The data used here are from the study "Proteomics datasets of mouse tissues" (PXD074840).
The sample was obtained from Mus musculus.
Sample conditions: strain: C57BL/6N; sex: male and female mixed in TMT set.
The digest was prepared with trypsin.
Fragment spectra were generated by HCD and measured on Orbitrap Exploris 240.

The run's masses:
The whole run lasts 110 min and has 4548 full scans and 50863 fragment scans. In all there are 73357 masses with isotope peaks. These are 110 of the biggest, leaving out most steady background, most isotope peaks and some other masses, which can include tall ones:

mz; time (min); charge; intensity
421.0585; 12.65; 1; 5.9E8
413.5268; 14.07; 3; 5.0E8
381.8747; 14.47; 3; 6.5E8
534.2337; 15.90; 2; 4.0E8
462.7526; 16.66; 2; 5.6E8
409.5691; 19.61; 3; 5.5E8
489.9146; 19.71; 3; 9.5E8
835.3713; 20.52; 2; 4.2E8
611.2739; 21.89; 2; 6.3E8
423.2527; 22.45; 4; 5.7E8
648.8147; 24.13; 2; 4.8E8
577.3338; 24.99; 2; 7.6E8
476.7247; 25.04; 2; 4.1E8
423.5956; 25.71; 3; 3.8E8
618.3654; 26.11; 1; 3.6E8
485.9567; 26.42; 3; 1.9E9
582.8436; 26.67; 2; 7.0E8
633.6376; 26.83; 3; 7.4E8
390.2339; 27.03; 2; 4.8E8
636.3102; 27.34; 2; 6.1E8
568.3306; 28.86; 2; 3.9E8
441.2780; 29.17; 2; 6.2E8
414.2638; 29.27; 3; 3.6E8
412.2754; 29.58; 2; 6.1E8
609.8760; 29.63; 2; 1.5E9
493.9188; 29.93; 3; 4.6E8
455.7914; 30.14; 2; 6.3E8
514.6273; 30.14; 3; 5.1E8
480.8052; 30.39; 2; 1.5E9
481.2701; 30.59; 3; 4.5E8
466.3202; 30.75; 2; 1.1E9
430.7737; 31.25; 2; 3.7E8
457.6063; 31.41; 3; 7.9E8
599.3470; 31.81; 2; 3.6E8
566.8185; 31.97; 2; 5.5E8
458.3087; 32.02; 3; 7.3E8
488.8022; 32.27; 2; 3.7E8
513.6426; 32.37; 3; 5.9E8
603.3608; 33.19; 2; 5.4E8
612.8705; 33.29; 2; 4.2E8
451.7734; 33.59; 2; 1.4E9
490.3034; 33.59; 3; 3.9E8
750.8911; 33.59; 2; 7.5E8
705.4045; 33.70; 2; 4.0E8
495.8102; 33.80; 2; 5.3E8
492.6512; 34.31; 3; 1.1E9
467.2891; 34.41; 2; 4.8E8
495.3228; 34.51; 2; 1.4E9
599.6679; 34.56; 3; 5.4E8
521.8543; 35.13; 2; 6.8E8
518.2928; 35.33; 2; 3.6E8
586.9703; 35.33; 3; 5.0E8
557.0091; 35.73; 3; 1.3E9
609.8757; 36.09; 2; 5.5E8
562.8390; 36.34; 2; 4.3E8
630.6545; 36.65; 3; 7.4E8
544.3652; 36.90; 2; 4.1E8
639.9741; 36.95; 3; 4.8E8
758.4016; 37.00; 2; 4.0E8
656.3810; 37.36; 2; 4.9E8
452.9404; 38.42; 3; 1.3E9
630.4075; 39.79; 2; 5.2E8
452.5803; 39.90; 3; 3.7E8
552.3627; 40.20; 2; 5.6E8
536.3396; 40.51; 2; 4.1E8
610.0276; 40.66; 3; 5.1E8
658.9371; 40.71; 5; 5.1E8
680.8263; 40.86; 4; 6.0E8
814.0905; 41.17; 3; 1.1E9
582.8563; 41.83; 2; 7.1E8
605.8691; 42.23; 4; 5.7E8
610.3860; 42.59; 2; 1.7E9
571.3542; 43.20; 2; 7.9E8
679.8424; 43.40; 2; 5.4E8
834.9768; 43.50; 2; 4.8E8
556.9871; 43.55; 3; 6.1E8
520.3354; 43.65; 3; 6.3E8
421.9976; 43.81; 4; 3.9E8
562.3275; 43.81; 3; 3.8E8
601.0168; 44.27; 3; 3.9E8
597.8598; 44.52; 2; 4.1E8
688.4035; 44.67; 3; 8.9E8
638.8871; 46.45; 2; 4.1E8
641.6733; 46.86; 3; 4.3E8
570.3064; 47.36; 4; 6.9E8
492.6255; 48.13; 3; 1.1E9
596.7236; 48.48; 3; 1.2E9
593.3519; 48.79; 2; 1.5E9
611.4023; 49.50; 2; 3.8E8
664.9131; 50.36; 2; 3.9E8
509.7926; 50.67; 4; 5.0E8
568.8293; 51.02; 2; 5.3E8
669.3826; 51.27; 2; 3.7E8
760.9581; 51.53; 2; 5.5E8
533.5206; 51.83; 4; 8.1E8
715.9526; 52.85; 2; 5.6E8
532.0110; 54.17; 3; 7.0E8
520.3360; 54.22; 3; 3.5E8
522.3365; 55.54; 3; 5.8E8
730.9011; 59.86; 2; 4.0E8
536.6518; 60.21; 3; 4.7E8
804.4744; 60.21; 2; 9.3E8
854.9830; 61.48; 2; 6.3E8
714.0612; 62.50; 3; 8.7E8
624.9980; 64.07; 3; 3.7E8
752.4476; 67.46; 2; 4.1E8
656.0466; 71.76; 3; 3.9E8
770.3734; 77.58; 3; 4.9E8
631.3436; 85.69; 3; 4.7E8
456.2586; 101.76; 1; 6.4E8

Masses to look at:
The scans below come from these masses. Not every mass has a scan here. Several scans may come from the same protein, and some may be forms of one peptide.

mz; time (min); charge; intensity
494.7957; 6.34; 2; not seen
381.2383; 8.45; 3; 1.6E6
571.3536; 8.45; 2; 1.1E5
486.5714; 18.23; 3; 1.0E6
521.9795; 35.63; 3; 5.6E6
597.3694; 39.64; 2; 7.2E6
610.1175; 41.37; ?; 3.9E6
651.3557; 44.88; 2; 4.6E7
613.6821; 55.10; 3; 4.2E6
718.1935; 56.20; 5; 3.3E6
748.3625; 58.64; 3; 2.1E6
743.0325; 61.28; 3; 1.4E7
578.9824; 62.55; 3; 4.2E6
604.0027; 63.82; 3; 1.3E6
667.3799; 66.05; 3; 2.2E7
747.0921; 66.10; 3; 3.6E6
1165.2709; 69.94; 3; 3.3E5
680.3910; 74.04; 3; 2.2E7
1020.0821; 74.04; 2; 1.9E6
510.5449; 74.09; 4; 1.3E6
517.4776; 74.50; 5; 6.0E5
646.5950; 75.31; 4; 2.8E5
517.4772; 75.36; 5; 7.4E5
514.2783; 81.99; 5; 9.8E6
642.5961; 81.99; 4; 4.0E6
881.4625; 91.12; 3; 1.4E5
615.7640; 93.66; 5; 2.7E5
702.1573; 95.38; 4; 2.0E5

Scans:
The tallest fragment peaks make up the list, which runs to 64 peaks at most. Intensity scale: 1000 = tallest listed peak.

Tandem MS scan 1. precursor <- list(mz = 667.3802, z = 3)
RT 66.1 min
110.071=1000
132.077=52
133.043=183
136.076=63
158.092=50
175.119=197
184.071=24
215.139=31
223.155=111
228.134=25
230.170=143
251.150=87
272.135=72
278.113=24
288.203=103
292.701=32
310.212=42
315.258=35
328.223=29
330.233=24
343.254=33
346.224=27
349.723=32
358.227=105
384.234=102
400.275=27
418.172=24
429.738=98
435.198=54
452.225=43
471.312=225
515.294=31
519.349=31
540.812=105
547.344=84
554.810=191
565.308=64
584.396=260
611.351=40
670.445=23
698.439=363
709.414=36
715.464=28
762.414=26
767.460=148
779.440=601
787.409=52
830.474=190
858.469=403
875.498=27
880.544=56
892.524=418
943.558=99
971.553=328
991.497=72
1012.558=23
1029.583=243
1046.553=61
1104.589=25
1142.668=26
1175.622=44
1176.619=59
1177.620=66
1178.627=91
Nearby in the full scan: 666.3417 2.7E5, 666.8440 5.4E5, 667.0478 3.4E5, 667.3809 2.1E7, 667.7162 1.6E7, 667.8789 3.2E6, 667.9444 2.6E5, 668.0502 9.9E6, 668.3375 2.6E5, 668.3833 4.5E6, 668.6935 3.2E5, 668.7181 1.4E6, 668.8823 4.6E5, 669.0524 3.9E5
Marked peaks:
y1 +R: 175.119
y3 +YN: 452.225
y4 +L: 565.308
y6 +IT: 779.440
y7 +I: 892.524
y8 +H: 1029.583
y8^2+: 515.294
y9 +L: 1142.668
b1 +(tmt)-Q: 358.227
b2 +L: 471.312
b3 +L: 584.396
b4 +N: 698.439
b5 +C(cam): 858.469
b6 +L: 971.553
b7^2+ +H: 554.810
b8^2+ +I: 611.351
y1-17: 158.092
y2-17: 272.135
y3-17: 435.198
y6-17: 762.414
y7-17: 875.498
y8-17: 1012.558
b10-18^2+: 709.414
a1: 330.233
a4: 670.445
a5: 830.474
a6: 943.558
int. IT: 215.139
int. LH-28: 223.155
int. LN: 228.134
int. LH: 251.150
int. YN: 278.113
int. IIT-18: 310.212
int. IIT: 328.223
immonium H: 110.071
immonium C(cam): 133.043
immonium Y: 136.076
tag ion: 230.170
Rank 1: (tmt)-QLLNC(cam)LHIITLYNR
Reliability: confident
From: Glycogen phosphorylase, muscle form (Pygm, Q9WUB3) (or a close relative)

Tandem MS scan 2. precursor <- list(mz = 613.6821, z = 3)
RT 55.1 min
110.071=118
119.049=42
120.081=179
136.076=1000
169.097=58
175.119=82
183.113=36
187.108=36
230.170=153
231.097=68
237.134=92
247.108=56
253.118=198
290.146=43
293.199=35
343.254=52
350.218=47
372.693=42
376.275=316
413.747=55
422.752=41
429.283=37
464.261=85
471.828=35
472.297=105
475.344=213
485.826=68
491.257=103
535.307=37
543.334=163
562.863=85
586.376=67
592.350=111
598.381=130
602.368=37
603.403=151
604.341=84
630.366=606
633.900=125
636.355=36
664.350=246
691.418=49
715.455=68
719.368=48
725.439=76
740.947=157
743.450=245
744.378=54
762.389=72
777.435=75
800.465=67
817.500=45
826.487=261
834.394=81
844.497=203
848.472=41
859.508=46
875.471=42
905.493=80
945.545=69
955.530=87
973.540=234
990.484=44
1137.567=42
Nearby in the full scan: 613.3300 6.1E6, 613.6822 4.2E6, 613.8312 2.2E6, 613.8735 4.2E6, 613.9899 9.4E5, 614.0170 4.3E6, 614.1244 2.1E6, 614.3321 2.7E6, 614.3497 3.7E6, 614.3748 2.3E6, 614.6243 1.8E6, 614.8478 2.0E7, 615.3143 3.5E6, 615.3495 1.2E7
Marked peaks:
y1 +K(tmt): 376.275
y2 +V: 475.344
y3 +Q: 603.403
y5 +DV: 817.500
b2 +VH: 237.134
b3 +I: 350.218
b4 +N: 464.261
b7 +PNS: 762.389
b8 +L: 875.471
b10 +FD: 1137.567
y3-17: 586.376
y5-17: 800.465
b7-18: 744.378
b7-18^2+: 372.693
immonium H: 110.071
immonium F: 120.081
tag ion: 230.170
Rank 1: VHINPNSLFDVQVK(tmt)
Reliability: confident
From: Glycogen phosphorylase, muscle form (Pygm, Q9WUB3)

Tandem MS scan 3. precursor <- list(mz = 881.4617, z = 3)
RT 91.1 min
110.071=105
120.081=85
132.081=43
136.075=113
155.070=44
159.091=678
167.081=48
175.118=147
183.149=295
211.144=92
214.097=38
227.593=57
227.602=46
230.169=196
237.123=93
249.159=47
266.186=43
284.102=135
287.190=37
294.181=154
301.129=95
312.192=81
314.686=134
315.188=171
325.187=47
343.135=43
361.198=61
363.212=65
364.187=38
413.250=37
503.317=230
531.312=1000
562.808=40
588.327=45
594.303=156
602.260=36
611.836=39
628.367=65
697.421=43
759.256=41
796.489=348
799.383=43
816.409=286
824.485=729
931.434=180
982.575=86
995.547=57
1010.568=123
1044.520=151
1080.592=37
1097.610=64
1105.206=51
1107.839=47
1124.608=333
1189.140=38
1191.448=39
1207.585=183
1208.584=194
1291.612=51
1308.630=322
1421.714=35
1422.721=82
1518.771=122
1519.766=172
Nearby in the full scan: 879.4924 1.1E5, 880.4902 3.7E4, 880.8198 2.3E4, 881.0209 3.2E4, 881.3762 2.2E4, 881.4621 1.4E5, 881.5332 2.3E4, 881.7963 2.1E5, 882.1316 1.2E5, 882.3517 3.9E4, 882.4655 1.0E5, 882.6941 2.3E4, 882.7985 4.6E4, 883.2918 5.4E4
Marked peaks:
y1 +R: 175.118
y2 +W: 361.198
y4 +NL: 588.327
y6 +NN: 816.409
y7 +D: 931.434
y8 +L: 1044.520
y9 +Y: 1207.585
y10 +T: 1308.630
y11 +I: 1421.714
y12 +P: 1518.771
b1 +(tmt)-G: 287.190
b3 +PF: 531.312
b4 +P: 628.367
b6 +PV: 824.485
b7 +W: 1010.568
b8 +N: 1124.608
y6-17: 799.383
y10-17: 1291.612
a3: 503.317
a6: 796.489
a7: 982.575
int. PI-28: 183.149
int. PI: 211.144
int. PPV: 294.181
int. WN: 301.129
int. PIT: 312.192
int. NPI: 325.187
int. NNN: 343.135
int. PPVWN: 594.303
immonium F: 120.081
immonium Y: 136.075
immonium W: 159.091
tag ion: 230.169
y9 isotope: 1208.584
y12 isotope: 1519.766
Rank 1: (tmt)-GPFPPVWNPITYLDNNNLWR
Reliability: confident
From: Amine oxidase [flavin-containing] B (Maob, Q8BW75)

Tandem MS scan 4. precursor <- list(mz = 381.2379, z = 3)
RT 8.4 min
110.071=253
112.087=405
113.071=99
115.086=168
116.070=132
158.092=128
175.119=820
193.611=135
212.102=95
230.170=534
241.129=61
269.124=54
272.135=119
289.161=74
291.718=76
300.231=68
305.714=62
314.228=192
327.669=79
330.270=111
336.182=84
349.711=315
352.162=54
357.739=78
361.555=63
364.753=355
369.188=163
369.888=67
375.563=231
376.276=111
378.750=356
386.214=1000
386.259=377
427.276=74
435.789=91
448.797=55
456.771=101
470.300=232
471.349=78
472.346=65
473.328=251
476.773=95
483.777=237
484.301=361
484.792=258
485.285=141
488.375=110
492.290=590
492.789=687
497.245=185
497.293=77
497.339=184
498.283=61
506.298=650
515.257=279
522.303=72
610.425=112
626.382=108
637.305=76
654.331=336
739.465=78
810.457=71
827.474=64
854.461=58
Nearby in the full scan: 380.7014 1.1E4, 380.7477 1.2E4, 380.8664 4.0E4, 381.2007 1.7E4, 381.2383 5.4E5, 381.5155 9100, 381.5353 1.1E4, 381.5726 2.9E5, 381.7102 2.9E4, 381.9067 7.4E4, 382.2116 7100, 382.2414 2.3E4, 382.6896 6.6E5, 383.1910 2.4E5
Marked peaks:
y1 +R: 175.119
y2 +N: 289.161
y3 +P: 386.214
y3^2+: 193.611
y4 +E: 515.257
y5^2+ +R: 336.182
b2 +IK(tmt): 471.349
b3^2+ +R: 314.228
b4^2+ +E: 378.750
b5^2+ +P: 427.276
b6^2+ +N: 484.301
y1-17: 158.092
y2-17: 272.135
y3-17: 369.188
y4-18: 497.245
y5-17: 654.331
y5-17^2+: 327.669
y6-17^2+: 506.298
b3-17: 610.425
b3-17^2+: 305.714
b4-17: 739.465
precursor-17^3+: 375.563
int. PN: 212.102
immonium R-17: 112.087
tag ion: 230.170
Rank 1: IK(tmt)REPNR
Reliability: confident
From: Glycogen phosphorylase, muscle form (Pygm, Q9WUB3)

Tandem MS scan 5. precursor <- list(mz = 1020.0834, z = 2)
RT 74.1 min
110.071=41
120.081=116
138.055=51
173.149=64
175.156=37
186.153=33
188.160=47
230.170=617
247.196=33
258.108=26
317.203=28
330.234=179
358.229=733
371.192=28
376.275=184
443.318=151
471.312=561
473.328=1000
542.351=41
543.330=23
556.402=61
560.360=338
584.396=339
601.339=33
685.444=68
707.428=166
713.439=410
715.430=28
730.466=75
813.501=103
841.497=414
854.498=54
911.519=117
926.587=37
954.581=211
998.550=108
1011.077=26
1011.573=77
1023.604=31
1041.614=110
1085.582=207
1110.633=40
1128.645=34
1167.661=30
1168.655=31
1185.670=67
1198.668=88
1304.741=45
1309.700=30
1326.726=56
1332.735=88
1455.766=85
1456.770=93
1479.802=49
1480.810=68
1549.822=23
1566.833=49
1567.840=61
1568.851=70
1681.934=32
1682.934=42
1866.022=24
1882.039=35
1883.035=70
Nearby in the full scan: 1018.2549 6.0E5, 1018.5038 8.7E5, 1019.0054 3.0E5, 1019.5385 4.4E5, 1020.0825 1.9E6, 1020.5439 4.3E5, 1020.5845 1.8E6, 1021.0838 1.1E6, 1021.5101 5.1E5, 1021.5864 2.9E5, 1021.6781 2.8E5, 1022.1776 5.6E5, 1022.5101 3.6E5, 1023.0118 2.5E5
Marked peaks:
y1 +K(tmt): 376.275
y2 +P: 473.328
y3 +S: 560.360
y4 +F: 707.428
y5 +F: 854.498
y6 +G: 911.519
y7 +S: 998.550
y8 +S: 1085.582
y9 +L: 1198.668
y10 +Q: 1326.726
y11 +E: 1455.766
y12 +I: 1568.851
y13 +I: 1681.934
b1 +(tmt)-Q: 358.229
b2 +I: 471.312
b3 +I: 584.396
b4 +E: 713.439
b5 +Q: 841.497
b6 +L: 954.581
b7 +S: 1041.614
b8 +S: 1128.645
b9 +G: 1185.670
b10 +F: 1332.735
b11 +F: 1479.802
b12 +S: 1566.833
y3-18: 542.351
y3-17: 543.330
y10-17: 1309.700
b7-18: 1023.604
b8-18: 1110.633
b9-18: 1167.661
b12-17: 1549.822
a1: 330.234
a2: 443.318
a3: 556.402
a4: 685.444
a5: 813.501
a6: 926.587
a10: 1304.741
precursor-18^2+: 1011.077
precursor-17^2+: 1011.573
int. EQ: 258.108
int. IEQ: 371.192
immonium F: 120.081
tag ion: 230.170
b9-18 isotope: 1168.655
y11 isotope: 1456.770
b11 isotope: 1480.810
b12 isotope: 1567.840
y13 isotope: 1682.934
Rank 1: (tmt)-QIIEQLSSGFFSPK(tmt)
Reliability: confident
From: Glycogen phosphorylase, muscle form (Pygm, Q9WUB3)

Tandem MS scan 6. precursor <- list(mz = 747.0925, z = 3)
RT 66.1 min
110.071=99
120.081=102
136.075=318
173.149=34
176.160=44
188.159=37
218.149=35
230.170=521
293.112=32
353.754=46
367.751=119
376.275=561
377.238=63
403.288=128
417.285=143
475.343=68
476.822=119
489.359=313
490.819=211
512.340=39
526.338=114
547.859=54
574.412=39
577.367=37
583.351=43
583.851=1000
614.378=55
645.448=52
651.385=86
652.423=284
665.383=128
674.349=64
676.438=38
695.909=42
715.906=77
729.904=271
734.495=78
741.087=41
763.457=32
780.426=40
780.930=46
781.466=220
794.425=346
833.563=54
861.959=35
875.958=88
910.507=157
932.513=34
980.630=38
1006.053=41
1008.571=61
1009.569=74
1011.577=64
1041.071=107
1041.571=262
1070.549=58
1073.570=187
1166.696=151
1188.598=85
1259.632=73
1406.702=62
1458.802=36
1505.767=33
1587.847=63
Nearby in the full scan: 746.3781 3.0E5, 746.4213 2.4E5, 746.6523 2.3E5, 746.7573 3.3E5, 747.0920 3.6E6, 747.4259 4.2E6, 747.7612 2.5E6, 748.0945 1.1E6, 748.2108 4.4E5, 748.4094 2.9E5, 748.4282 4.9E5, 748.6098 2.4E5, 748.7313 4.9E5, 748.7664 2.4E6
Marked peaks:
y1 +K(tmt): 376.275
y2 +I: 489.359
y3 +Y: 652.423
y4 +E: 781.466
y5 +E: 910.507
y6 +Y: 1073.570
y7 +D: 1188.598
y8 +A: 1259.632
y9 +F: 1406.702
y10 +V: 1505.767
b1 +(tmt)-F: 377.238
b2 +K(tmt): 734.495
b2^2+: 367.751
b3 +V: 833.563
b3^2+: 417.285
b4 +F: 980.630
b4^2+: 490.819
b5^2+ +A: 526.338
b6 +D: 1166.696
b6^2+: 583.851
b7^2+ +Y: 665.383
b8 +E: 1458.802
b8^2+: 729.904
b9 +E: 1587.847
b9^2+: 794.425
b10^2+ +Y: 875.958
y4-18: 763.457
precursor-18^3+: 741.087
int. YE: 293.112
immonium F: 120.081
immonium Y: 136.075
tag ion: 230.170
Rank 1: (tmt)-FK(tmt)VFADYEEYIK(tmt)
Reliability: confident
From: Glycogen phosphorylase, muscle form (Pygm, Q9WUB3)

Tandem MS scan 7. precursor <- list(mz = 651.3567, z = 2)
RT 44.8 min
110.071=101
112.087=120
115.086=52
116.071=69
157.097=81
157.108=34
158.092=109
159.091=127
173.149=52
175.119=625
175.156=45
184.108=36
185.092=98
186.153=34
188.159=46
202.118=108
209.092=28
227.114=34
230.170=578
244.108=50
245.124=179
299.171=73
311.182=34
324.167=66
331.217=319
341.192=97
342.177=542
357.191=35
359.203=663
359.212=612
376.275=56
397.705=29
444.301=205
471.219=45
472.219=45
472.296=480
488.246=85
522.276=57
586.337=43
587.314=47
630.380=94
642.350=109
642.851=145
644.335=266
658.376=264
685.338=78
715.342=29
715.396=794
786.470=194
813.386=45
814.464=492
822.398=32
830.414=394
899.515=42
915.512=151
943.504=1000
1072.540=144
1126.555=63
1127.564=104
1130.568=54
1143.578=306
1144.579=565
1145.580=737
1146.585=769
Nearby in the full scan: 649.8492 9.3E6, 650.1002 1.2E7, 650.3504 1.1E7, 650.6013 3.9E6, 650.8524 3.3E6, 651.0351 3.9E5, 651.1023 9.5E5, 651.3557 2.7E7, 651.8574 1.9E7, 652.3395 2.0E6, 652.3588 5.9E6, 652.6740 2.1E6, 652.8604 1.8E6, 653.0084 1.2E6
Marked peaks:
y1 +R: 175.119
y3 +PS: 359.203
y4 +E: 488.246
y5 +V: 587.314
y6 +G: 644.335
y7 +W: 830.414
b1 +(tmt)-E: 359.212
b2 +I: 472.296
b3 +W: 658.376
b4 +G: 715.396
b5 +V: 814.464
b6 +E: 943.504
y1-18: 157.108
y1-17: 158.092
y2-17: 245.124
y3-18: 341.192
y3-17: 342.177
y4-17: 471.219
y7-17: 813.386
a1: 331.217
a2: 444.301
a3: 630.380
a5: 786.470
a6: 915.512
precursor-18^2+: 642.350
int. GV: 157.097
int. PS: 185.092
int. WG: 244.108
int. IWG: 357.191
int. WGVE: 472.219
immonium R-17: 112.087
immonium W: 159.091
tag ion: 230.170
precursor-18^2+ isotope: 642.851
Rank 1: (tmt)-EIWGVEPSR
Reliability: confident
From: Glycogen phosphorylase, muscle form (Pygm, Q9WUB3)

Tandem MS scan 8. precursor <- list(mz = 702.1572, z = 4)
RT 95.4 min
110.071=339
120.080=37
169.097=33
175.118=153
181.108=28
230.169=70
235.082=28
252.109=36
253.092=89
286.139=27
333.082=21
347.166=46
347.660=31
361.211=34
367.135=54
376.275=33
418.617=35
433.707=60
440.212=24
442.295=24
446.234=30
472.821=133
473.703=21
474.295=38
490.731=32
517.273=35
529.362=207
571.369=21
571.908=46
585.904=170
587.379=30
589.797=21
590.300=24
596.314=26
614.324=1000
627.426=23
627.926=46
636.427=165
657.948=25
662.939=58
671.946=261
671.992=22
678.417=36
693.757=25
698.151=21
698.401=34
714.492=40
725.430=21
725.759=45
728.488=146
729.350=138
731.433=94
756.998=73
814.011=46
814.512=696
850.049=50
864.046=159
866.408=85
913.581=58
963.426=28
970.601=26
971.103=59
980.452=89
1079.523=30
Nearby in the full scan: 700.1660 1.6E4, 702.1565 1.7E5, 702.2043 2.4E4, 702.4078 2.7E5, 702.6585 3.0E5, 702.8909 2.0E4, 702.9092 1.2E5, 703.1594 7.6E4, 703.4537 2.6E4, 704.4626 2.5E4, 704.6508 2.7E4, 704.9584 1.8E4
Marked peaks:
y1 +R: 175.118
y3 +GD: 347.166
y4 +V: 446.234
y5 +A: 517.273
y6 +P: 614.324
y7 +D: 729.350
y8 +H: 866.408
y8^2+: 433.707
y9 +N: 980.452
y9^2+: 490.731
y10 +V: 1079.523
y11^2+ +V: 589.797
b1 +(tmt)-M: 361.211
b2 +I: 474.295
b3 +I: 587.379
b4^2+ +K(tmt): 472.821
b5^2+ +L: 529.362
b6^2+ +I: 585.904
b7^2+ +T: 636.427
b8^2+ +A: 671.946
b9^2+ +I: 728.488
b10^2+ +G: 756.998
b11^2+ +D: 814.512
b12^2+ +V: 864.046
b13^2+ +V: 913.581
b14^2+ +N: 970.601
b16^3+ +HD: 731.433
y6-18: 596.314
y9-17: 963.426
b7-18^2+: 627.426
b8-18^2+: 662.939
int. PA: 169.097
int. NH: 252.109
int. HD: 253.092
int. IGD: 286.139
int. NHD: 367.135
int. PAVGD: 440.212
immonium H: 110.071
tag ion: 230.169
y11^2+ isotope: 590.300
b14^2+ isotope: 971.103
Rank 1: (tmt)-MIIK(tmt)LITAIGDVVNHDPAVGDR
Reliability: confident
From: Glycogen phosphorylase, muscle form (Pygm, Q9WUB3)

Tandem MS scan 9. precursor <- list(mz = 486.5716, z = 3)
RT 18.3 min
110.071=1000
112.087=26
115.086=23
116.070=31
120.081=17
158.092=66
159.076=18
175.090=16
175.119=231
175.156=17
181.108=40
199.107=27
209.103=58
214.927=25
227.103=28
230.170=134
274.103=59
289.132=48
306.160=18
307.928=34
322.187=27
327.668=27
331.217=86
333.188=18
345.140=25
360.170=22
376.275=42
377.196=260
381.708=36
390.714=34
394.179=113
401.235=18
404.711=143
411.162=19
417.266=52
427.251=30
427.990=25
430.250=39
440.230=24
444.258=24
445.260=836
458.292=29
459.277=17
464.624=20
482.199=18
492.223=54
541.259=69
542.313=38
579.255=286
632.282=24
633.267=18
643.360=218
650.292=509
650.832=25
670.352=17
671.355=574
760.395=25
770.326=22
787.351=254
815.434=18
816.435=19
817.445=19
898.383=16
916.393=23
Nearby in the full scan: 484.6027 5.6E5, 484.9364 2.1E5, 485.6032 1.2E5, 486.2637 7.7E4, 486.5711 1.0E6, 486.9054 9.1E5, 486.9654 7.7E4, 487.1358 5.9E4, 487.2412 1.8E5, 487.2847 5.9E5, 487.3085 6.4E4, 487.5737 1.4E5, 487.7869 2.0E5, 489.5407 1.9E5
Marked peaks:
y1 +R: 175.119
y2 +M: 306.160
y3 +A: 377.196
y4 +D: 492.223
y5 +S: 579.255
y6 +A: 650.292
y7 +H: 787.351
y7^2+: 394.179
y8 +E: 916.393
b1 +(tmt)-T: 331.217
b2 +N: 445.260
b3 +P: 542.313
b4 +E: 671.355
b5^2+ +H: 404.711
b6^2+ +A: 440.230
b8^2+ +SD: 541.259
y1-17: 158.092
y2-17: 289.132
y3-17: 360.170
y6-18: 632.282
y6-17: 633.267
y7-17: 770.326
y8-18: 898.383
b2-18: 427.251
a2: 417.266
a4: 643.360
int. AS: 159.076
int. HA-28: 181.108
int. PE-28: 199.107
int. HA: 209.103
int. PE: 227.103
int. ASD: 274.103
int. ASDA: 345.140
int. HASD: 411.162
immonium H: 110.071
immonium R-17: 112.087
tag ion: 230.170
Rank 1: (tmt)-TNPEHASDAMR
Reliability: confident
From: RNA-binding protein 3 (Rbm3, O89086)

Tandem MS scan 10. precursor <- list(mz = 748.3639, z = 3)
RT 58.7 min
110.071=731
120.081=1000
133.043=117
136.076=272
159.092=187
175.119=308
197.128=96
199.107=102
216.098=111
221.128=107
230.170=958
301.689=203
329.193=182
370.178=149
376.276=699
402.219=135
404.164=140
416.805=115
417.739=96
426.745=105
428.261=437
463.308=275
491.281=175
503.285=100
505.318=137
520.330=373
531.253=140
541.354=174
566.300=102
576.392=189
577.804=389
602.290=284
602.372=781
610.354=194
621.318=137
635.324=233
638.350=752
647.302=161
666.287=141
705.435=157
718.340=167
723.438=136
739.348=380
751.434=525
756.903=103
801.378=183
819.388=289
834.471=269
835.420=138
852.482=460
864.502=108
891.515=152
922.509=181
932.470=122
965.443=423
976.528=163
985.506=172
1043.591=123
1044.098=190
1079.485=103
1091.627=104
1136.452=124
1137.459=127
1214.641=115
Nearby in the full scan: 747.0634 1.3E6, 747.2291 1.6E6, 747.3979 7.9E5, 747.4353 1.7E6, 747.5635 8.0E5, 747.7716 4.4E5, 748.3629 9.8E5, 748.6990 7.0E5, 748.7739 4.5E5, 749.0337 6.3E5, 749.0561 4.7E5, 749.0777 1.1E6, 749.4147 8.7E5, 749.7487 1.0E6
Marked peaks:
y1 +R: 175.119
y6: 666.287
b3 +(tmt)-GFG: 491.281
b4 +F: 638.350
b5 +I: 751.434
b6 +T: 852.482
b9 +FTN: 1214.641
y3-64: 329.193
y5-64: 531.253
y6-64: 602.290
y7-64: 739.348
y9-64: 965.443
y10-64: 1079.485
b6-18: 834.471
a4: 610.354
a5: 723.438
immonium H: 110.071
immonium F: 120.081
tag ion: 230.170
Rank 1: (tmt)-GFGFITFTNPEHASDAM(ox)R
Reliability: fairly confident
From: RNA-binding protein 3 (Rbm3, O89086)
Probable co-eluting peptide: (tmt)-GDARPAEIDSLWEISK(tmt), charge 3, m/z 749.08; its peaks: y1 376.276, b2 402.219, y2 463.308, y3 576.392, y4 705.435, y5 891.515, y7 1091.627

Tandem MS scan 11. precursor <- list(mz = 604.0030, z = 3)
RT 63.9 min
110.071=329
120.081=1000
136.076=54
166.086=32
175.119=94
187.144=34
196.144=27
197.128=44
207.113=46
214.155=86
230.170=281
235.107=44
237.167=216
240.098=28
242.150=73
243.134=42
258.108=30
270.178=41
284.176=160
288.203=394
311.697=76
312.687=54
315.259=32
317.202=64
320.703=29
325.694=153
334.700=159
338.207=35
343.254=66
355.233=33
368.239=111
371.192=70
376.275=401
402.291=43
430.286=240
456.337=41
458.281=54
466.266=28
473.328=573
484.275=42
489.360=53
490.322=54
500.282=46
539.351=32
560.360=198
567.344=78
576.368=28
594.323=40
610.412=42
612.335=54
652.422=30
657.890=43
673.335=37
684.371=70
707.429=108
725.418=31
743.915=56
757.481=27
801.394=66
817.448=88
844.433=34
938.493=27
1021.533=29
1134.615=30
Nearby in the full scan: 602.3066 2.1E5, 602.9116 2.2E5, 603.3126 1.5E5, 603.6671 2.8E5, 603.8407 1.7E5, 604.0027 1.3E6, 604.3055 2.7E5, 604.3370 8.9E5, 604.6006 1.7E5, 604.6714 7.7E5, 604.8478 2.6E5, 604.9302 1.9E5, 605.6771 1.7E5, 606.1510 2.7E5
Relative to scan 5, the neutral mass is about 229.17 Da lighter. Recurring here: scan 5's y1, y2, y3 and y4. Shifted by that mass: scan 5's b2 to 242.150, b3 to 355.233, b4 to 484.275, b5 to 612.335, b6 to 725.418.
Marked peaks:
y1 +K(tmt): 376.275
y2 +P: 473.328
y2^2+: 237.167
y3 +S: 560.360
y4 +F: 707.429
b2 +QI: 242.150
b3 +I: 355.233
b4 +E: 484.275
b5 +Q: 612.335
b6 +L: 725.418
b3-17: 338.207
b4-18: 466.266
b5-18: 594.323
b9-18: 938.493
a2: 214.155
int. FS-28: 207.113
int. FS: 235.107
int. EQ-18: 240.098
int. IE: 243.134
int. EQ: 258.108
int. IEQ: 371.192
immonium F: 120.081
tag ion: 230.170
Rank 1: QIIEQLSSGFFSPK(tmt)
Reliability: confident
From: Glycogen phosphorylase, muscle form (Pygm, Q9WUB3)

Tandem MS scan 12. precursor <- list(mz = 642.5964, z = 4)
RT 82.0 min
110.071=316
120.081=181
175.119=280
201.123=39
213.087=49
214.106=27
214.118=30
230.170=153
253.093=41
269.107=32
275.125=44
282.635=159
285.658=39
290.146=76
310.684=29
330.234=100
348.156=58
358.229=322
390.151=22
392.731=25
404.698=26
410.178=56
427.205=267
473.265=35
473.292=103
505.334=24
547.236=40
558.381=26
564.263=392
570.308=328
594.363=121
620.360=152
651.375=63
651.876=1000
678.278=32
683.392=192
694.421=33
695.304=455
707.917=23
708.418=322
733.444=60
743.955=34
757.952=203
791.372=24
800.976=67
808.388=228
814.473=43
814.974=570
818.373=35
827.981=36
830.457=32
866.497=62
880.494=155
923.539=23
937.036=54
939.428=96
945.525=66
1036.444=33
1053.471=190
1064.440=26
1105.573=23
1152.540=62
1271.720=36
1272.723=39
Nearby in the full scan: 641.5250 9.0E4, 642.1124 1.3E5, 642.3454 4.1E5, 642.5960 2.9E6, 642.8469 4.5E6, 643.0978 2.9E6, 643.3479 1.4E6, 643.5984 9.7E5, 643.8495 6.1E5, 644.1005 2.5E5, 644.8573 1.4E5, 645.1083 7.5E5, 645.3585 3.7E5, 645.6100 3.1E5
Marked peaks:
y1 +R: 175.119
y2 +D: 290.146
y3 +H: 427.205
y3^2+: 214.106
y4 +H: 564.263
y4^2+: 282.635
y5 +M: 695.304
y5^2+: 348.156
y6 +L: 808.388
y6^2+: 404.698
y7 +M: 939.428
y8 +N: 1053.471
y9 +V: 1152.540
y16^2+: 1105.573
b1 +(tmt)-Q: 358.229
b3 +PD: 570.308
b4 +L: 683.392
b5 +F: 830.457
b6^2+ +K(tmt): 594.363
b7^2+ +D: 651.876
b8^2+ +I: 708.418
b9^2+ +V: 757.952
b10^2+ +N: 814.974
b11^2+ +M: 880.494
b12^2+ +L: 937.036
y3-17: 410.178
y4-17: 547.236
y5-17: 678.278
y8-17: 1036.444
a1: 330.234
int. PD: 213.087
int. VN: 214.118
int. HD: 253.093
int. MH: 269.107
int. HH: 275.125
int. HHD: 390.151
int. K(tmt)D: 473.292
int. FK(tmt): 505.334
int. FK(tmt)D: 620.360
int. DLFK(tmt): 733.444
int. PDLFK(tmt)D: 945.525
immonium H: 110.071
immonium F: 120.081
tag ion: 230.170
Rank 1: (tmt)-QPDLFK(tmt)DIVNMLMHHDR
Reliability: confident
From: Glycogen phosphorylase, muscle form (Pygm, Q9WUB3)

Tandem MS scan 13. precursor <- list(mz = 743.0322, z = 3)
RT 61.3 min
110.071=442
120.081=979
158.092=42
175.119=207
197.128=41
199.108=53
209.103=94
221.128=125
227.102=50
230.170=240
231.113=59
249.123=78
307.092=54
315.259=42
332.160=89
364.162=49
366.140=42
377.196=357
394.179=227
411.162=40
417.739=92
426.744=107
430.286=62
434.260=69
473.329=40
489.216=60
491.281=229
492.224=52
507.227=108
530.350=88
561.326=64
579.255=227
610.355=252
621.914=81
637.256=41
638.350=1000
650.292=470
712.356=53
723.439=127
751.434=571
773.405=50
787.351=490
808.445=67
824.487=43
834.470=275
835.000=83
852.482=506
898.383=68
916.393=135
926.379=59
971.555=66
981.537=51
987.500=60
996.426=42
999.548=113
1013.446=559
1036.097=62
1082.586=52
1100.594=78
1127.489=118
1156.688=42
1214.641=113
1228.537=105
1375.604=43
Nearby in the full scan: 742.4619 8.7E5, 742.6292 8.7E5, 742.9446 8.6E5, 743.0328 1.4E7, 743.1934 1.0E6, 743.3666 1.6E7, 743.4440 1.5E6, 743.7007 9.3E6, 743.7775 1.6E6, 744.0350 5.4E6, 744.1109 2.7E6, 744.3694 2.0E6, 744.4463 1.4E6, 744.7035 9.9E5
Relative to scan 10, this peptide measures about 16.00 Da lighter. The peaks in common include scan 10's b3, b4, b5, b6, b9 and y1. Shifted by that mass: scan 10's y6 to 650.292.
Marked peaks:
y1 +R: 175.119
y3 +AM: 377.196
y4 +D: 492.224
y5 +S: 579.255
y6 +A: 650.292
y7 +H: 787.351
y7^2+: 394.179
y8 +E: 916.393
y9 +P: 1013.446
y9^2+: 507.227
y10 +N: 1127.489
y11 +T: 1228.537
y12 +F: 1375.604
b2 +(tmt)-GF: 434.260
b3 +G: 491.281
b4 +F: 638.350
b5 +I: 751.434
b6 +T: 852.482
b7 +F: 999.548
b8 +T: 1100.594
b9 +N: 1214.641
y1-17: 158.092
y8-18: 898.383
y9-17: 996.426
b6-18: 834.470
b7-18: 981.537
b8-18: 1082.586
a4: 610.355
a5: 723.439
a6: 824.487
a7: 971.555
int. PE-28: 199.108
int. HA: 209.103
int. TF-28: 221.128
int. PE: 227.102
int. TF-18: 231.113
int. TF: 249.123
int. PEH: 364.162
int. HASD: 411.162
int. PEHASD: 637.256
immonium H: 110.071
immonium F: 120.081
tag ion: 230.170
Rank 1: (tmt)-GFGFITFTNPEHASDAMR
Reliability: confident
From: RNA-binding protein 3 (Rbm3, O89086)
Probable co-eluting peptide: (tmt)-ISMPDVDLELK(tmt)GPK(tmt), charge 3, m/z 743.78; its peaks: b2 430.286, y2 473.329, y3 530.350, b3 561.326, b5 773.405, b7 987.500

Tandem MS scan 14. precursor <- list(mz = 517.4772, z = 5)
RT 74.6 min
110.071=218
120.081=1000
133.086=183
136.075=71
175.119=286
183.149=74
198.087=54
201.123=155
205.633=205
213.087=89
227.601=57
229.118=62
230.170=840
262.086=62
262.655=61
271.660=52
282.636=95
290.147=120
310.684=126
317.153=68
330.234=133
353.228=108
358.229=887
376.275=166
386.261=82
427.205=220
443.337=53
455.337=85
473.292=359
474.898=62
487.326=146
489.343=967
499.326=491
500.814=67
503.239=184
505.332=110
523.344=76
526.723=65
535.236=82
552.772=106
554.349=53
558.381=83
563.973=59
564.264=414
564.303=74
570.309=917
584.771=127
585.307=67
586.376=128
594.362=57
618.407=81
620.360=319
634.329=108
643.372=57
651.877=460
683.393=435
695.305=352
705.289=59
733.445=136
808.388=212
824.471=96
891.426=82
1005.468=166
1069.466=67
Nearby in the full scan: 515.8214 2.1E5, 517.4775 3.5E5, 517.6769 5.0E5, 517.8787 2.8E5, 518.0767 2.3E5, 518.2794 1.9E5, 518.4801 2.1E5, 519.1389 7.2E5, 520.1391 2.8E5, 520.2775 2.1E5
Against scan 12, this peptide measures about 15.99 Da heavier. Recurring here: that scan's b7^2+, y1, y2, y3, y4, y4^2+, y5 and y6. Moved by the same mass: scan 12's y8 to 1069.466.
Marked peaks:
y1 +R: 175.119
y2 +D: 290.147
y3 +H: 427.205
y4 +H: 564.264
y4^2+: 282.636
y5 +M: 695.305
y6 +L: 808.388
y8 +NM(ox): 1069.466
y8^2+: 535.236
y9^2+ +V: 584.771
y12^3+ +K(tmt)DI: 585.307
y13^3+ +F: 634.329
b1 +(tmt)-Q: 358.229
b3 +PD: 570.309
b4 +L: 683.393
b6^2+ +FK(tmt): 594.362
b7^2+ +D: 651.877
y7-64: 891.426
y8-64: 1005.468
y8-64^2+: 503.239
y8-17^2+: 526.723
y9-64^2+: 552.772
a1: 330.234
int. DL-28: 201.123
int. PD: 213.087
int. DL: 229.118
int. NM(ox): 262.086
int. K(tmt)D: 473.292
int. FK(tmt): 505.332
int. K(tmt)DI: 586.376
int. FK(tmt)D: 620.360
int. DLFK(tmt): 733.445
immonium H: 110.071
immonium F: 120.081
tag ion: 230.170
Rank 1: (tmt)-QPDLFK(tmt)DIVNM(ox)LMHHDR
Reliability: confident
From: Glycogen phosphorylase, muscle form (Pygm, Q9WUB3)

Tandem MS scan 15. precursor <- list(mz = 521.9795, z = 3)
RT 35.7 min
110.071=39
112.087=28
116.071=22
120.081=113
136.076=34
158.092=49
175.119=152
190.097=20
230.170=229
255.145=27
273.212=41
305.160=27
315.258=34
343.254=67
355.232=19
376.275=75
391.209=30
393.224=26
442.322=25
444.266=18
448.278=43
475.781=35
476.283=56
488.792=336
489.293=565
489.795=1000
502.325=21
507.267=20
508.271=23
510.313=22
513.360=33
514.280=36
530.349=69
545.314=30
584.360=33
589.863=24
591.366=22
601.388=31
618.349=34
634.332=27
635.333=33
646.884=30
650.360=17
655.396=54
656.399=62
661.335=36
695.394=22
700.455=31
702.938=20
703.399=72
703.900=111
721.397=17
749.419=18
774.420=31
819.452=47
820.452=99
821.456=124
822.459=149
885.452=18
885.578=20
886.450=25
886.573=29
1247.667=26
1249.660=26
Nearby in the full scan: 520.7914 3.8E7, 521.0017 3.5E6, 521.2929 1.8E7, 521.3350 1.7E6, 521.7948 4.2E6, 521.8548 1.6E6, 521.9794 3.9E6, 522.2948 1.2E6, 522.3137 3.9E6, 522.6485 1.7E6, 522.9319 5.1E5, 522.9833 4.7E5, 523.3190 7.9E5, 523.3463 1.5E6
Marked peaks:
y1 +R: 175.119
y6^2+: 510.313
y8^2+ +SE: 618.349
b3 +(tmt)-VSE: 545.314
b5 +LY: 821.456
b6^2+ +K(tmt): 589.863
b7^2+ +N: 646.884
y1-17: 158.092
y2-17: 255.145
immonium R-17: 112.087
immonium Y: 136.076
tag ion: 230.170
Rank 1: (tmt)-VSELYK(tmt)NPR
Reliability: fairly confident
From: Glycogen phosphorylase, muscle form (Pygm, Q9WUB3)

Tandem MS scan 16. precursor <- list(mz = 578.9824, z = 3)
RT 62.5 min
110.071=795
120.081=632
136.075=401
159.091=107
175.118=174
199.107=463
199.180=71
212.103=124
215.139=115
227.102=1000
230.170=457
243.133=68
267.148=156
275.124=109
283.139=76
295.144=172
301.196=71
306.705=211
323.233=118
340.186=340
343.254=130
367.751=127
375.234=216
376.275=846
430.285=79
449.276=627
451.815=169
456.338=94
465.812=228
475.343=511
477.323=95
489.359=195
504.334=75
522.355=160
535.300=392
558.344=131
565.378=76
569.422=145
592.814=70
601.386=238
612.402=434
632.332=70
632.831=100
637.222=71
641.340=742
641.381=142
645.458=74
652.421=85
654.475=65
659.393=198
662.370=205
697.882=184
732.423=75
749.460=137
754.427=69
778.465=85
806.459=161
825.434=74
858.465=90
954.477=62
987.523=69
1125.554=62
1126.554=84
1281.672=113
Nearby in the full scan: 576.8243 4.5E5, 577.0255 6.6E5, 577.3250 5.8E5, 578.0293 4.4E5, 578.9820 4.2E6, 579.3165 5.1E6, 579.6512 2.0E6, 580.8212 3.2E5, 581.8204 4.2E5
Relative to scan 6, this peptide measures about 504.33 Da lighter. The peaks in common include that scan's y1, y2 and y3. Moved by the same mass: scan 6's b6 to 662.370 (b4 here), b8 to 954.477 (b6 here).
Marked peaks:
y1 +K(tmt): 376.275
y2 +I: 489.359
y3 +Y: 652.421
b4: 662.370
b5 +Y: 825.434
b6 +E: 954.477
immonium F: 120.081
immonium Y: 136.075
tag ion: 230.170
Rank 1: (tmt)-VFADYEEYIK(tmt)
Reliability: confident
From: Glycogen phosphorylase, muscle form (Pygm, Q9WUB3)

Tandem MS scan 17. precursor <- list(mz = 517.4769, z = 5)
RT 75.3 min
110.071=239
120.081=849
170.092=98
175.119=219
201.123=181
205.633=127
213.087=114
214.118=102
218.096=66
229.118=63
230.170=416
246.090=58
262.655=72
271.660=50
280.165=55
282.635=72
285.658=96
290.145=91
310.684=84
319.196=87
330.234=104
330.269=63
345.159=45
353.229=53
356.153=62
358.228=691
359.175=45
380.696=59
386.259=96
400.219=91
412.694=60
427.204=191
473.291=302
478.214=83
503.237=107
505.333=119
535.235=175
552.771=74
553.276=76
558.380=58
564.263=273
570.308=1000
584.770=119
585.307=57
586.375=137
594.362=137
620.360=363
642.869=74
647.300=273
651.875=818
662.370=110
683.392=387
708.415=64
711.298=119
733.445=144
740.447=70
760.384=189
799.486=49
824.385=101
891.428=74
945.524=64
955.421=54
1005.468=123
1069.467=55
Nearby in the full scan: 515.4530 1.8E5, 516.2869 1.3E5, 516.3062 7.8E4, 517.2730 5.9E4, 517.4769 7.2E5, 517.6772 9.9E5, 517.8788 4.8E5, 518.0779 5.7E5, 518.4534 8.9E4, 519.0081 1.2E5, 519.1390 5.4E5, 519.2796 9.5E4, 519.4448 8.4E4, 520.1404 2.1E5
Same precursor as scan 14. A modification may sit on another residue here, which would move the fragments between the two sites. Shared peaks include scan 14's y2, y3, y4, y4^2+, y8, y8^2+, y9^2+ and y12^3+.
Marked peaks:
y1 +R: 175.119
y2 +D: 290.145
y3 +H: 427.204
y4 +H: 564.263
y4^2+: 282.635
y5 +M(ox): 711.298
y5^2+: 356.153
y6 +L: 824.385
y6^2+: 412.694
y7 +M: 955.421
y7^2+: 478.214
y8 +N: 1069.467
y8^2+: 535.235
y9^2+ +V: 584.770
y12^3+ +K(tmt)DI: 585.307
b1 +(tmt)-Q: 358.228
b3 +PD: 570.308
b4 +L: 683.392
b6^2+ +FK(tmt): 594.362
b7^2+ +D: 651.875
b8^2+ +I: 708.415
y5-64: 647.300
y6-64: 760.384
y6-64^2+: 380.696
y7-64: 891.428
y8-64: 1005.468
y8-64^2+: 503.237
y9-64^2+: 552.771
b3-17: 553.276
b7-18^2+: 642.869
a1: 330.234
int. DL-28: 201.123
int. PD: 213.087
int. VN: 214.118
int. NM-28: 218.096
int. DL: 229.118
int. NM: 246.090
int. VNM: 345.159
int. NML: 359.175
int. K(tmt)D: 473.291
int. FK(tmt): 505.333
int. K(tmt)DI: 586.375
int. FK(tmt)D: 620.360
int. DLFK(tmt): 733.445
int. PDLFK(tmt)D: 945.524
immonium H: 110.071
immonium F: 120.081
tag ion: 230.170
Rank 1: (tmt)-QPDLFK(tmt)DIVNMLM(ox)HHDR
Reliability: confident
From: Glycogen phosphorylase, muscle form (Pygm, Q9WUB3)

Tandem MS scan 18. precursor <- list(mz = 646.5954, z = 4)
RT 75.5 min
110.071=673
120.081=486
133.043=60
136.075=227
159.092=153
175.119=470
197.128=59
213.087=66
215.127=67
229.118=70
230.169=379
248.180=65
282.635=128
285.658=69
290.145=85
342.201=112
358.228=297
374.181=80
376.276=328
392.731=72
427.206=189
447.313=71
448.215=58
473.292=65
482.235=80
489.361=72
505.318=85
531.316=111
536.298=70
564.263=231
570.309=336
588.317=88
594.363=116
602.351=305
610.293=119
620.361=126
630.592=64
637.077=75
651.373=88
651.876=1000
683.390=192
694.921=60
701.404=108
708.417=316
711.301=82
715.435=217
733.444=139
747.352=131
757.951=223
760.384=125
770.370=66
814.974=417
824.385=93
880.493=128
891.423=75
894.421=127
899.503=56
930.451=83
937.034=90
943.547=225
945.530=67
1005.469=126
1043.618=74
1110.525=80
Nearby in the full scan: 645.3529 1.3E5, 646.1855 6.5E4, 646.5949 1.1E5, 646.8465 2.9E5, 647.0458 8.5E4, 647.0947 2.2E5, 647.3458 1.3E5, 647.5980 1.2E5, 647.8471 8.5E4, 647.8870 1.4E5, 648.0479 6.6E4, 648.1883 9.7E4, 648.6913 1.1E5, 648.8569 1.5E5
The same neutral mass as scan 14, in a different charge state. A modification may sit on another residue here, which would move the fragments between the two sites. Recurring here: scan 14's b4, b6^2+, b7^2+, y1, y2, y3, y4 and y4^2+.
Marked peaks:
y1 +R: 175.119
y2 +D: 290.145
y3 +H: 427.206
y4 +H: 564.263
y4^2+: 282.635
y5 +M(ox): 711.301
y6 +L: 824.385
b1 +(tmt)-Q: 358.228
b3 +PD: 570.309
b4 +L: 683.390
b6^2+ +FK(tmt): 594.363
b7^2+ +D: 651.876
b8^2+ +I: 708.417
b9^2+ +V: 757.951
b10^2+ +N: 814.974
b11^2+ +M: 880.493
b12^2+ +L: 937.034
y6-64: 760.384
y7-64: 891.423
y8-64: 1005.469
precursor-64^4+: 630.592
int. PD: 213.087
int. DL: 229.118
int. K(tmt)D: 473.292
int. FK(tmt)D: 620.361
int. DLFK(tmt): 733.444
immonium H: 110.071
immonium F: 120.081
tag ion: 230.169
Rank 1: (tmt)-QPDLFK(tmt)DIVNMLM(ox)HHDR
Reliability: confident
From: Glycogen phosphorylase, muscle form (Pygm, Q9WUB3)
Probable co-eluting peptide: (tmt)-AMVALIDVFHQYSGR, charge 3, m/z 646.02; its peaks: y4 482.235, b3 531.316, b4 602.351, y5 610.293, b5 715.435, y6 747.352, y7 894.421, b7 943.547

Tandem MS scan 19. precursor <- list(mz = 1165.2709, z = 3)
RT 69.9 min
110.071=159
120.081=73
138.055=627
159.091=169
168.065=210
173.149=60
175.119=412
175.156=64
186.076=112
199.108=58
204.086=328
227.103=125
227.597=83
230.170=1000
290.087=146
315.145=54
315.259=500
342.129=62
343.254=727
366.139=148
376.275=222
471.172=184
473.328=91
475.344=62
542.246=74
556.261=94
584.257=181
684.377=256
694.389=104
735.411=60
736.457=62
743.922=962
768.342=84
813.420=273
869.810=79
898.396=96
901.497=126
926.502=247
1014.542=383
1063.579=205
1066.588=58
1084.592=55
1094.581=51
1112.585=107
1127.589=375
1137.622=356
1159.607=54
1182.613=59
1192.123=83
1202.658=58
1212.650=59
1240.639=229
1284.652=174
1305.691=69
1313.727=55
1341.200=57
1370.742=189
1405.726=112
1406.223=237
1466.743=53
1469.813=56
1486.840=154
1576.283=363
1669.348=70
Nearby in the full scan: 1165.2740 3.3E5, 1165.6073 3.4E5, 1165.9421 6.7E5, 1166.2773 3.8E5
Marked peaks:
y1 +R: 175.119
y9: 1063.579
y12^2+ +PAR: 694.389
y13 +V: 1486.840
y13^2+: 743.922
y16^2+ +SLD: 901.497
y18^2+ +PE: 1014.542
y20^2+ +PE: 1127.589
y22^2+ +WQ: 1284.652
y23^2+ +I: 1341.200
y24^2+ +E: 1405.726
y27^2+ +PED: 1576.283
b1 +(tmt)-I: 343.254
b4 +PED: 684.377
b5 +E: 813.420
b6 +I: 926.502
b7 +W: 1112.585
b8 +Q: 1240.639
b10 +PE: 1466.743
y10-17: 1202.658
y12-17: 1370.742
y13-17: 1469.813
y13-17^2+: 735.411
y21-18^2+: 1182.613
b7-18: 1094.581
b23-18^2+: 1406.223
a1: 315.259
a7: 1084.592
a8: 1212.650
precursor-17^3+: 1159.607
int. PE-28: 199.108
int. PE: 227.103
int. WQ: 315.145
int. PED: 342.129
int. PEDE: 471.172
int. PESLD: 542.246
int. PEDEI: 584.257
immonium F: 120.081
immonium W: 159.091
tag ion: 230.170
Rank 1: (tmt)-IPEDEIWQPEPESLDVPARPITSTFLER
Reliability: fairly confident
From: Amine oxidase [flavin-containing] B (Maob, Q8BW75)

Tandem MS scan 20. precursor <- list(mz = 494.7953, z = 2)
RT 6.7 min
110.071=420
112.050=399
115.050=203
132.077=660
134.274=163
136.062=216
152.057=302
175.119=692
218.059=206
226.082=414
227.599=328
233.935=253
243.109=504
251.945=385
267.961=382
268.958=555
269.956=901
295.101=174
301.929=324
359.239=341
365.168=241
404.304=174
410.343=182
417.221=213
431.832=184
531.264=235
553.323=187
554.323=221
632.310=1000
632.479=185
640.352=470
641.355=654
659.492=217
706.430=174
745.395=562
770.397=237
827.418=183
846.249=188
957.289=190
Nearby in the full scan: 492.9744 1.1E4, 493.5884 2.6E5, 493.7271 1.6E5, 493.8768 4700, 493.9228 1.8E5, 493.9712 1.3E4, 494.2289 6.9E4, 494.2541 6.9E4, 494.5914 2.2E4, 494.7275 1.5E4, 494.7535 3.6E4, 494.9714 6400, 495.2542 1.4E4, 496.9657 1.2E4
Marked peaks: nothing assigned
Rank 1: no reliable match

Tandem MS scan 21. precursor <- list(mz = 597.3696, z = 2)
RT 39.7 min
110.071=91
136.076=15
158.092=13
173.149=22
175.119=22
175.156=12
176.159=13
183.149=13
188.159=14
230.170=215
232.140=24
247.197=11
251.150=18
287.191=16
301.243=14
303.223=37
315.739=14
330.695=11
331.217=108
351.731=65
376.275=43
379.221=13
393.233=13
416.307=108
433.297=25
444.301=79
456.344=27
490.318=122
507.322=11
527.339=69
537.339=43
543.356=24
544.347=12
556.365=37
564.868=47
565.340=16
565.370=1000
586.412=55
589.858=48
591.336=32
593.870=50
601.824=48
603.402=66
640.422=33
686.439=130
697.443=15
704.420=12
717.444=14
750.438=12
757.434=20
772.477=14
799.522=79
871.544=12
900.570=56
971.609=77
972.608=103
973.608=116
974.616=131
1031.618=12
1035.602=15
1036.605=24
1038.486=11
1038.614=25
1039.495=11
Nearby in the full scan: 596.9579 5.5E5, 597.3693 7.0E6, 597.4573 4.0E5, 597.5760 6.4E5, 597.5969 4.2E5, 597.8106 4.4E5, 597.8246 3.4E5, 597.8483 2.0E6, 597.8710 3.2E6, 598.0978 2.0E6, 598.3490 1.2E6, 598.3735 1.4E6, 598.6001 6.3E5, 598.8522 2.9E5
Marked peaks:
y1 +K(tmt): 376.275
y2 +G: 433.297
y3 +G: 490.318
y4 +I: 603.402
y5 +M(ox): 750.438
b1 +(tmt)-T: 331.217
b2 +I: 444.301
b3 +M(ox): 591.336
b4 +I: 704.420
y5-64: 686.439
y6-64: 799.522
b3-64: 527.339
b4-64: 640.422
b5-64: 697.443
a1: 303.223
a2: 416.307
precursor-64^2+: 565.370
tag ion: 230.170
Rank 1: (tmt)-TIM(ox)IGGK(tmt)
Reliability: confident
From: Glycogen phosphorylase, muscle form (Pygm, Q9WUB3)

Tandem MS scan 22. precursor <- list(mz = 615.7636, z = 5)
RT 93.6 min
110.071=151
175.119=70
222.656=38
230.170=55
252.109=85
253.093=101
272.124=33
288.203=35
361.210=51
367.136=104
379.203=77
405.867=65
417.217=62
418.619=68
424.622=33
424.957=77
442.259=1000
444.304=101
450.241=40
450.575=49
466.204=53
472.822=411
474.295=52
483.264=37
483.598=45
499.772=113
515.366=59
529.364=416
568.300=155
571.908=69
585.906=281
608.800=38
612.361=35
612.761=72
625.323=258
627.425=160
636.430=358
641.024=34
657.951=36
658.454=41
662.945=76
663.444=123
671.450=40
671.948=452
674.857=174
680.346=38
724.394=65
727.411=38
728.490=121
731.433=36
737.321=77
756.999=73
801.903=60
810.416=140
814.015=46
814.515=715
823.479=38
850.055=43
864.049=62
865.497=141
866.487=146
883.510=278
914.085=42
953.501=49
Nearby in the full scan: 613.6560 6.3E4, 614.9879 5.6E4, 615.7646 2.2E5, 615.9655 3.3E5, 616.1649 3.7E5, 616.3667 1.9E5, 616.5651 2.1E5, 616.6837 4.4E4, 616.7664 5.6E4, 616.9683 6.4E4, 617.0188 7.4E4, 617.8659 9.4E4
Compared with scan 8, this peptide measures about 269.18 Da heavier. Shared peaks include that scan's b7^2+, b8^2+, b9^2+, b10^2+, b11^2+, b12^2+, b16^3+ and y1. Shifted by that mass, divided by the ion's charge: scan 8's y6 to 883.510 (y8 here), y8^2+ to 568.300 (y10^2+ here), y9^2+ to 625.323 (y11^2+ here), y11^2+ to 724.394 (y13^2+ here).
Marked peaks:
y1 +R: 175.119
y2 +L: 288.203
y3 +R: 444.304
y3^2+: 222.656
y8: 883.510
y8^2+: 442.259
y9^2+ +D: 499.772
y10^2+ +H: 568.300
y10^3+: 379.203
y11^2+ +N: 625.323
y11^3+: 417.217
y12^2+ +V: 674.857
y12^3+: 450.241
y13^2+ +V: 724.394
y13^3+: 483.264
y15^2+ +GD: 810.416
b1 +(tmt)-M: 361.210
b2 +I: 474.295
b4^2+ +IK(tmt): 472.822
b5^2+ +L: 529.364
b6^2+ +I: 585.906
b7^2+ +T: 636.430
b8^2+ +A: 671.948
b9^2+ +I: 728.490
b10^2+ +G: 756.999
b11^2+ +D: 814.515
b12^2+ +V: 864.049
b16^3+: 731.433
y8-18: 865.497
y8-17: 866.487
y15-17^2+: 801.903
b7-18^2+: 627.425
b8-18^2+: 662.945
precursor-17^5+: 612.361
int. NH: 252.109
int. HD: 253.093
int. GDV: 272.124
int. NHD: 367.136
int. VNHD: 466.204
immonium H: 110.071
tag ion: 230.170
y12^3+ isotope: 450.575
y13^3+ isotope: 483.598
b8-18^2+ isotope: 663.444
Rank 1: (tmt)-MIIK(tmt)LITAIGDVVNHDPAVGDRLR
Reliability: confident
From: Glycogen phosphorylase, muscle form (Pygm, Q9WUB3)

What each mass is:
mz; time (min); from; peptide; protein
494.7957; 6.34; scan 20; unlabelled; -
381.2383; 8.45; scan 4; IK(tmt)REPNR; Pygm
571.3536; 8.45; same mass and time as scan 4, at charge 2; IK(tmt)REPNR; Pygm
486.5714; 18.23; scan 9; (tmt)-TNPEHASDAMR; Rbm3
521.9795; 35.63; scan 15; (tmt)-VSELYK(tmt)NPR; Pygm
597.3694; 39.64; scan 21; (tmt)-TIM(ox)IGGK(tmt); Pygm
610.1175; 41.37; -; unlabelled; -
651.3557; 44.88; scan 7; (tmt)-EIWGVEPSR; Pygm
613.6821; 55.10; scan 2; VHINPNSLFDVQVK(tmt); Pygm
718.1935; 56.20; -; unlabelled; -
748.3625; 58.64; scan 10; (tmt)-GFGFITFTNPEHASDAM(ox)R; Rbm3
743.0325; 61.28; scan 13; (tmt)-GFGFITFTNPEHASDAMR; Rbm3
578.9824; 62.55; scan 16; (tmt)-VFADYEEYIK(tmt); Pygm
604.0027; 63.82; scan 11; QIIEQLSSGFFSPK(tmt); Pygm
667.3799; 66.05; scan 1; (tmt)-QLLNC(cam)LHIITLYNR; Pygm (or a close relative)
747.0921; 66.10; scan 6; (tmt)-FK(tmt)VFADYEEYIK(tmt); Pygm
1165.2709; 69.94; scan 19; (tmt)-IPEDEIWQPEPESLDVPARPITSTFLER; Maob
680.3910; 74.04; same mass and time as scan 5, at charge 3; (tmt)-QIIEQLSSGFFSPK(tmt); Pygm
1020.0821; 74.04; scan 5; (tmt)-QIIEQLSSGFFSPK(tmt); Pygm
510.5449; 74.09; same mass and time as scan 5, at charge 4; (tmt)-QIIEQLSSGFFSPK(tmt); Pygm
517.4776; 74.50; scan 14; (tmt)-QPDLFK(tmt)DIVNM(ox)LMHHDR; Pygm
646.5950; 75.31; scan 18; (tmt)-QPDLFK(tmt)DIVNMLM(ox)HHDR; Pygm
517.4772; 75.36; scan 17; (tmt)-QPDLFK(tmt)DIVNMLM(ox)HHDR; Pygm
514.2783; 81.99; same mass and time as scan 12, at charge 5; (tmt)-QPDLFK(tmt)DIVNMLMHHDR; Pygm
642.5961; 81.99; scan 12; (tmt)-QPDLFK(tmt)DIVNMLMHHDR; Pygm
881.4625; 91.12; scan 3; (tmt)-GPFPPVWNPITYLDNNNLWR; Maob
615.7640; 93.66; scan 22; (tmt)-MIIK(tmt)LITAIGDVVNHDPAVGDRLR; Pygm
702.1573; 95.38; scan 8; (tmt)-MIIK(tmt)LITAIGDVVNHDPAVGDR; Pygm

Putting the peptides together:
- Scans 1, 2, 4, 5, 6, 7, 8, 11, 12, 14, 15, 16, 17, 18, 21 and 22: 12 peptides of Glycogen phosphorylase, muscle form (Pygm, Q9WUB3). These scans cover residues 556-569, 577-597, 603-609, 619-642, 741-783, 788-796 and 824-832 of its 842 residues. 1 of the peptides could also come from a close relative.
- Scans 3 and 19: 2 peptides of Amine oxidase [flavin-containing] B (Maob, Q8BW75). These scans cover residues 101-120 and 457-484 of its 520 residues.
- Scans 9, 10 and 13: 2 peptides of RNA-binding protein 3 (Rbm3, O89086). These scans cover residues 48-65 of its 153 residues.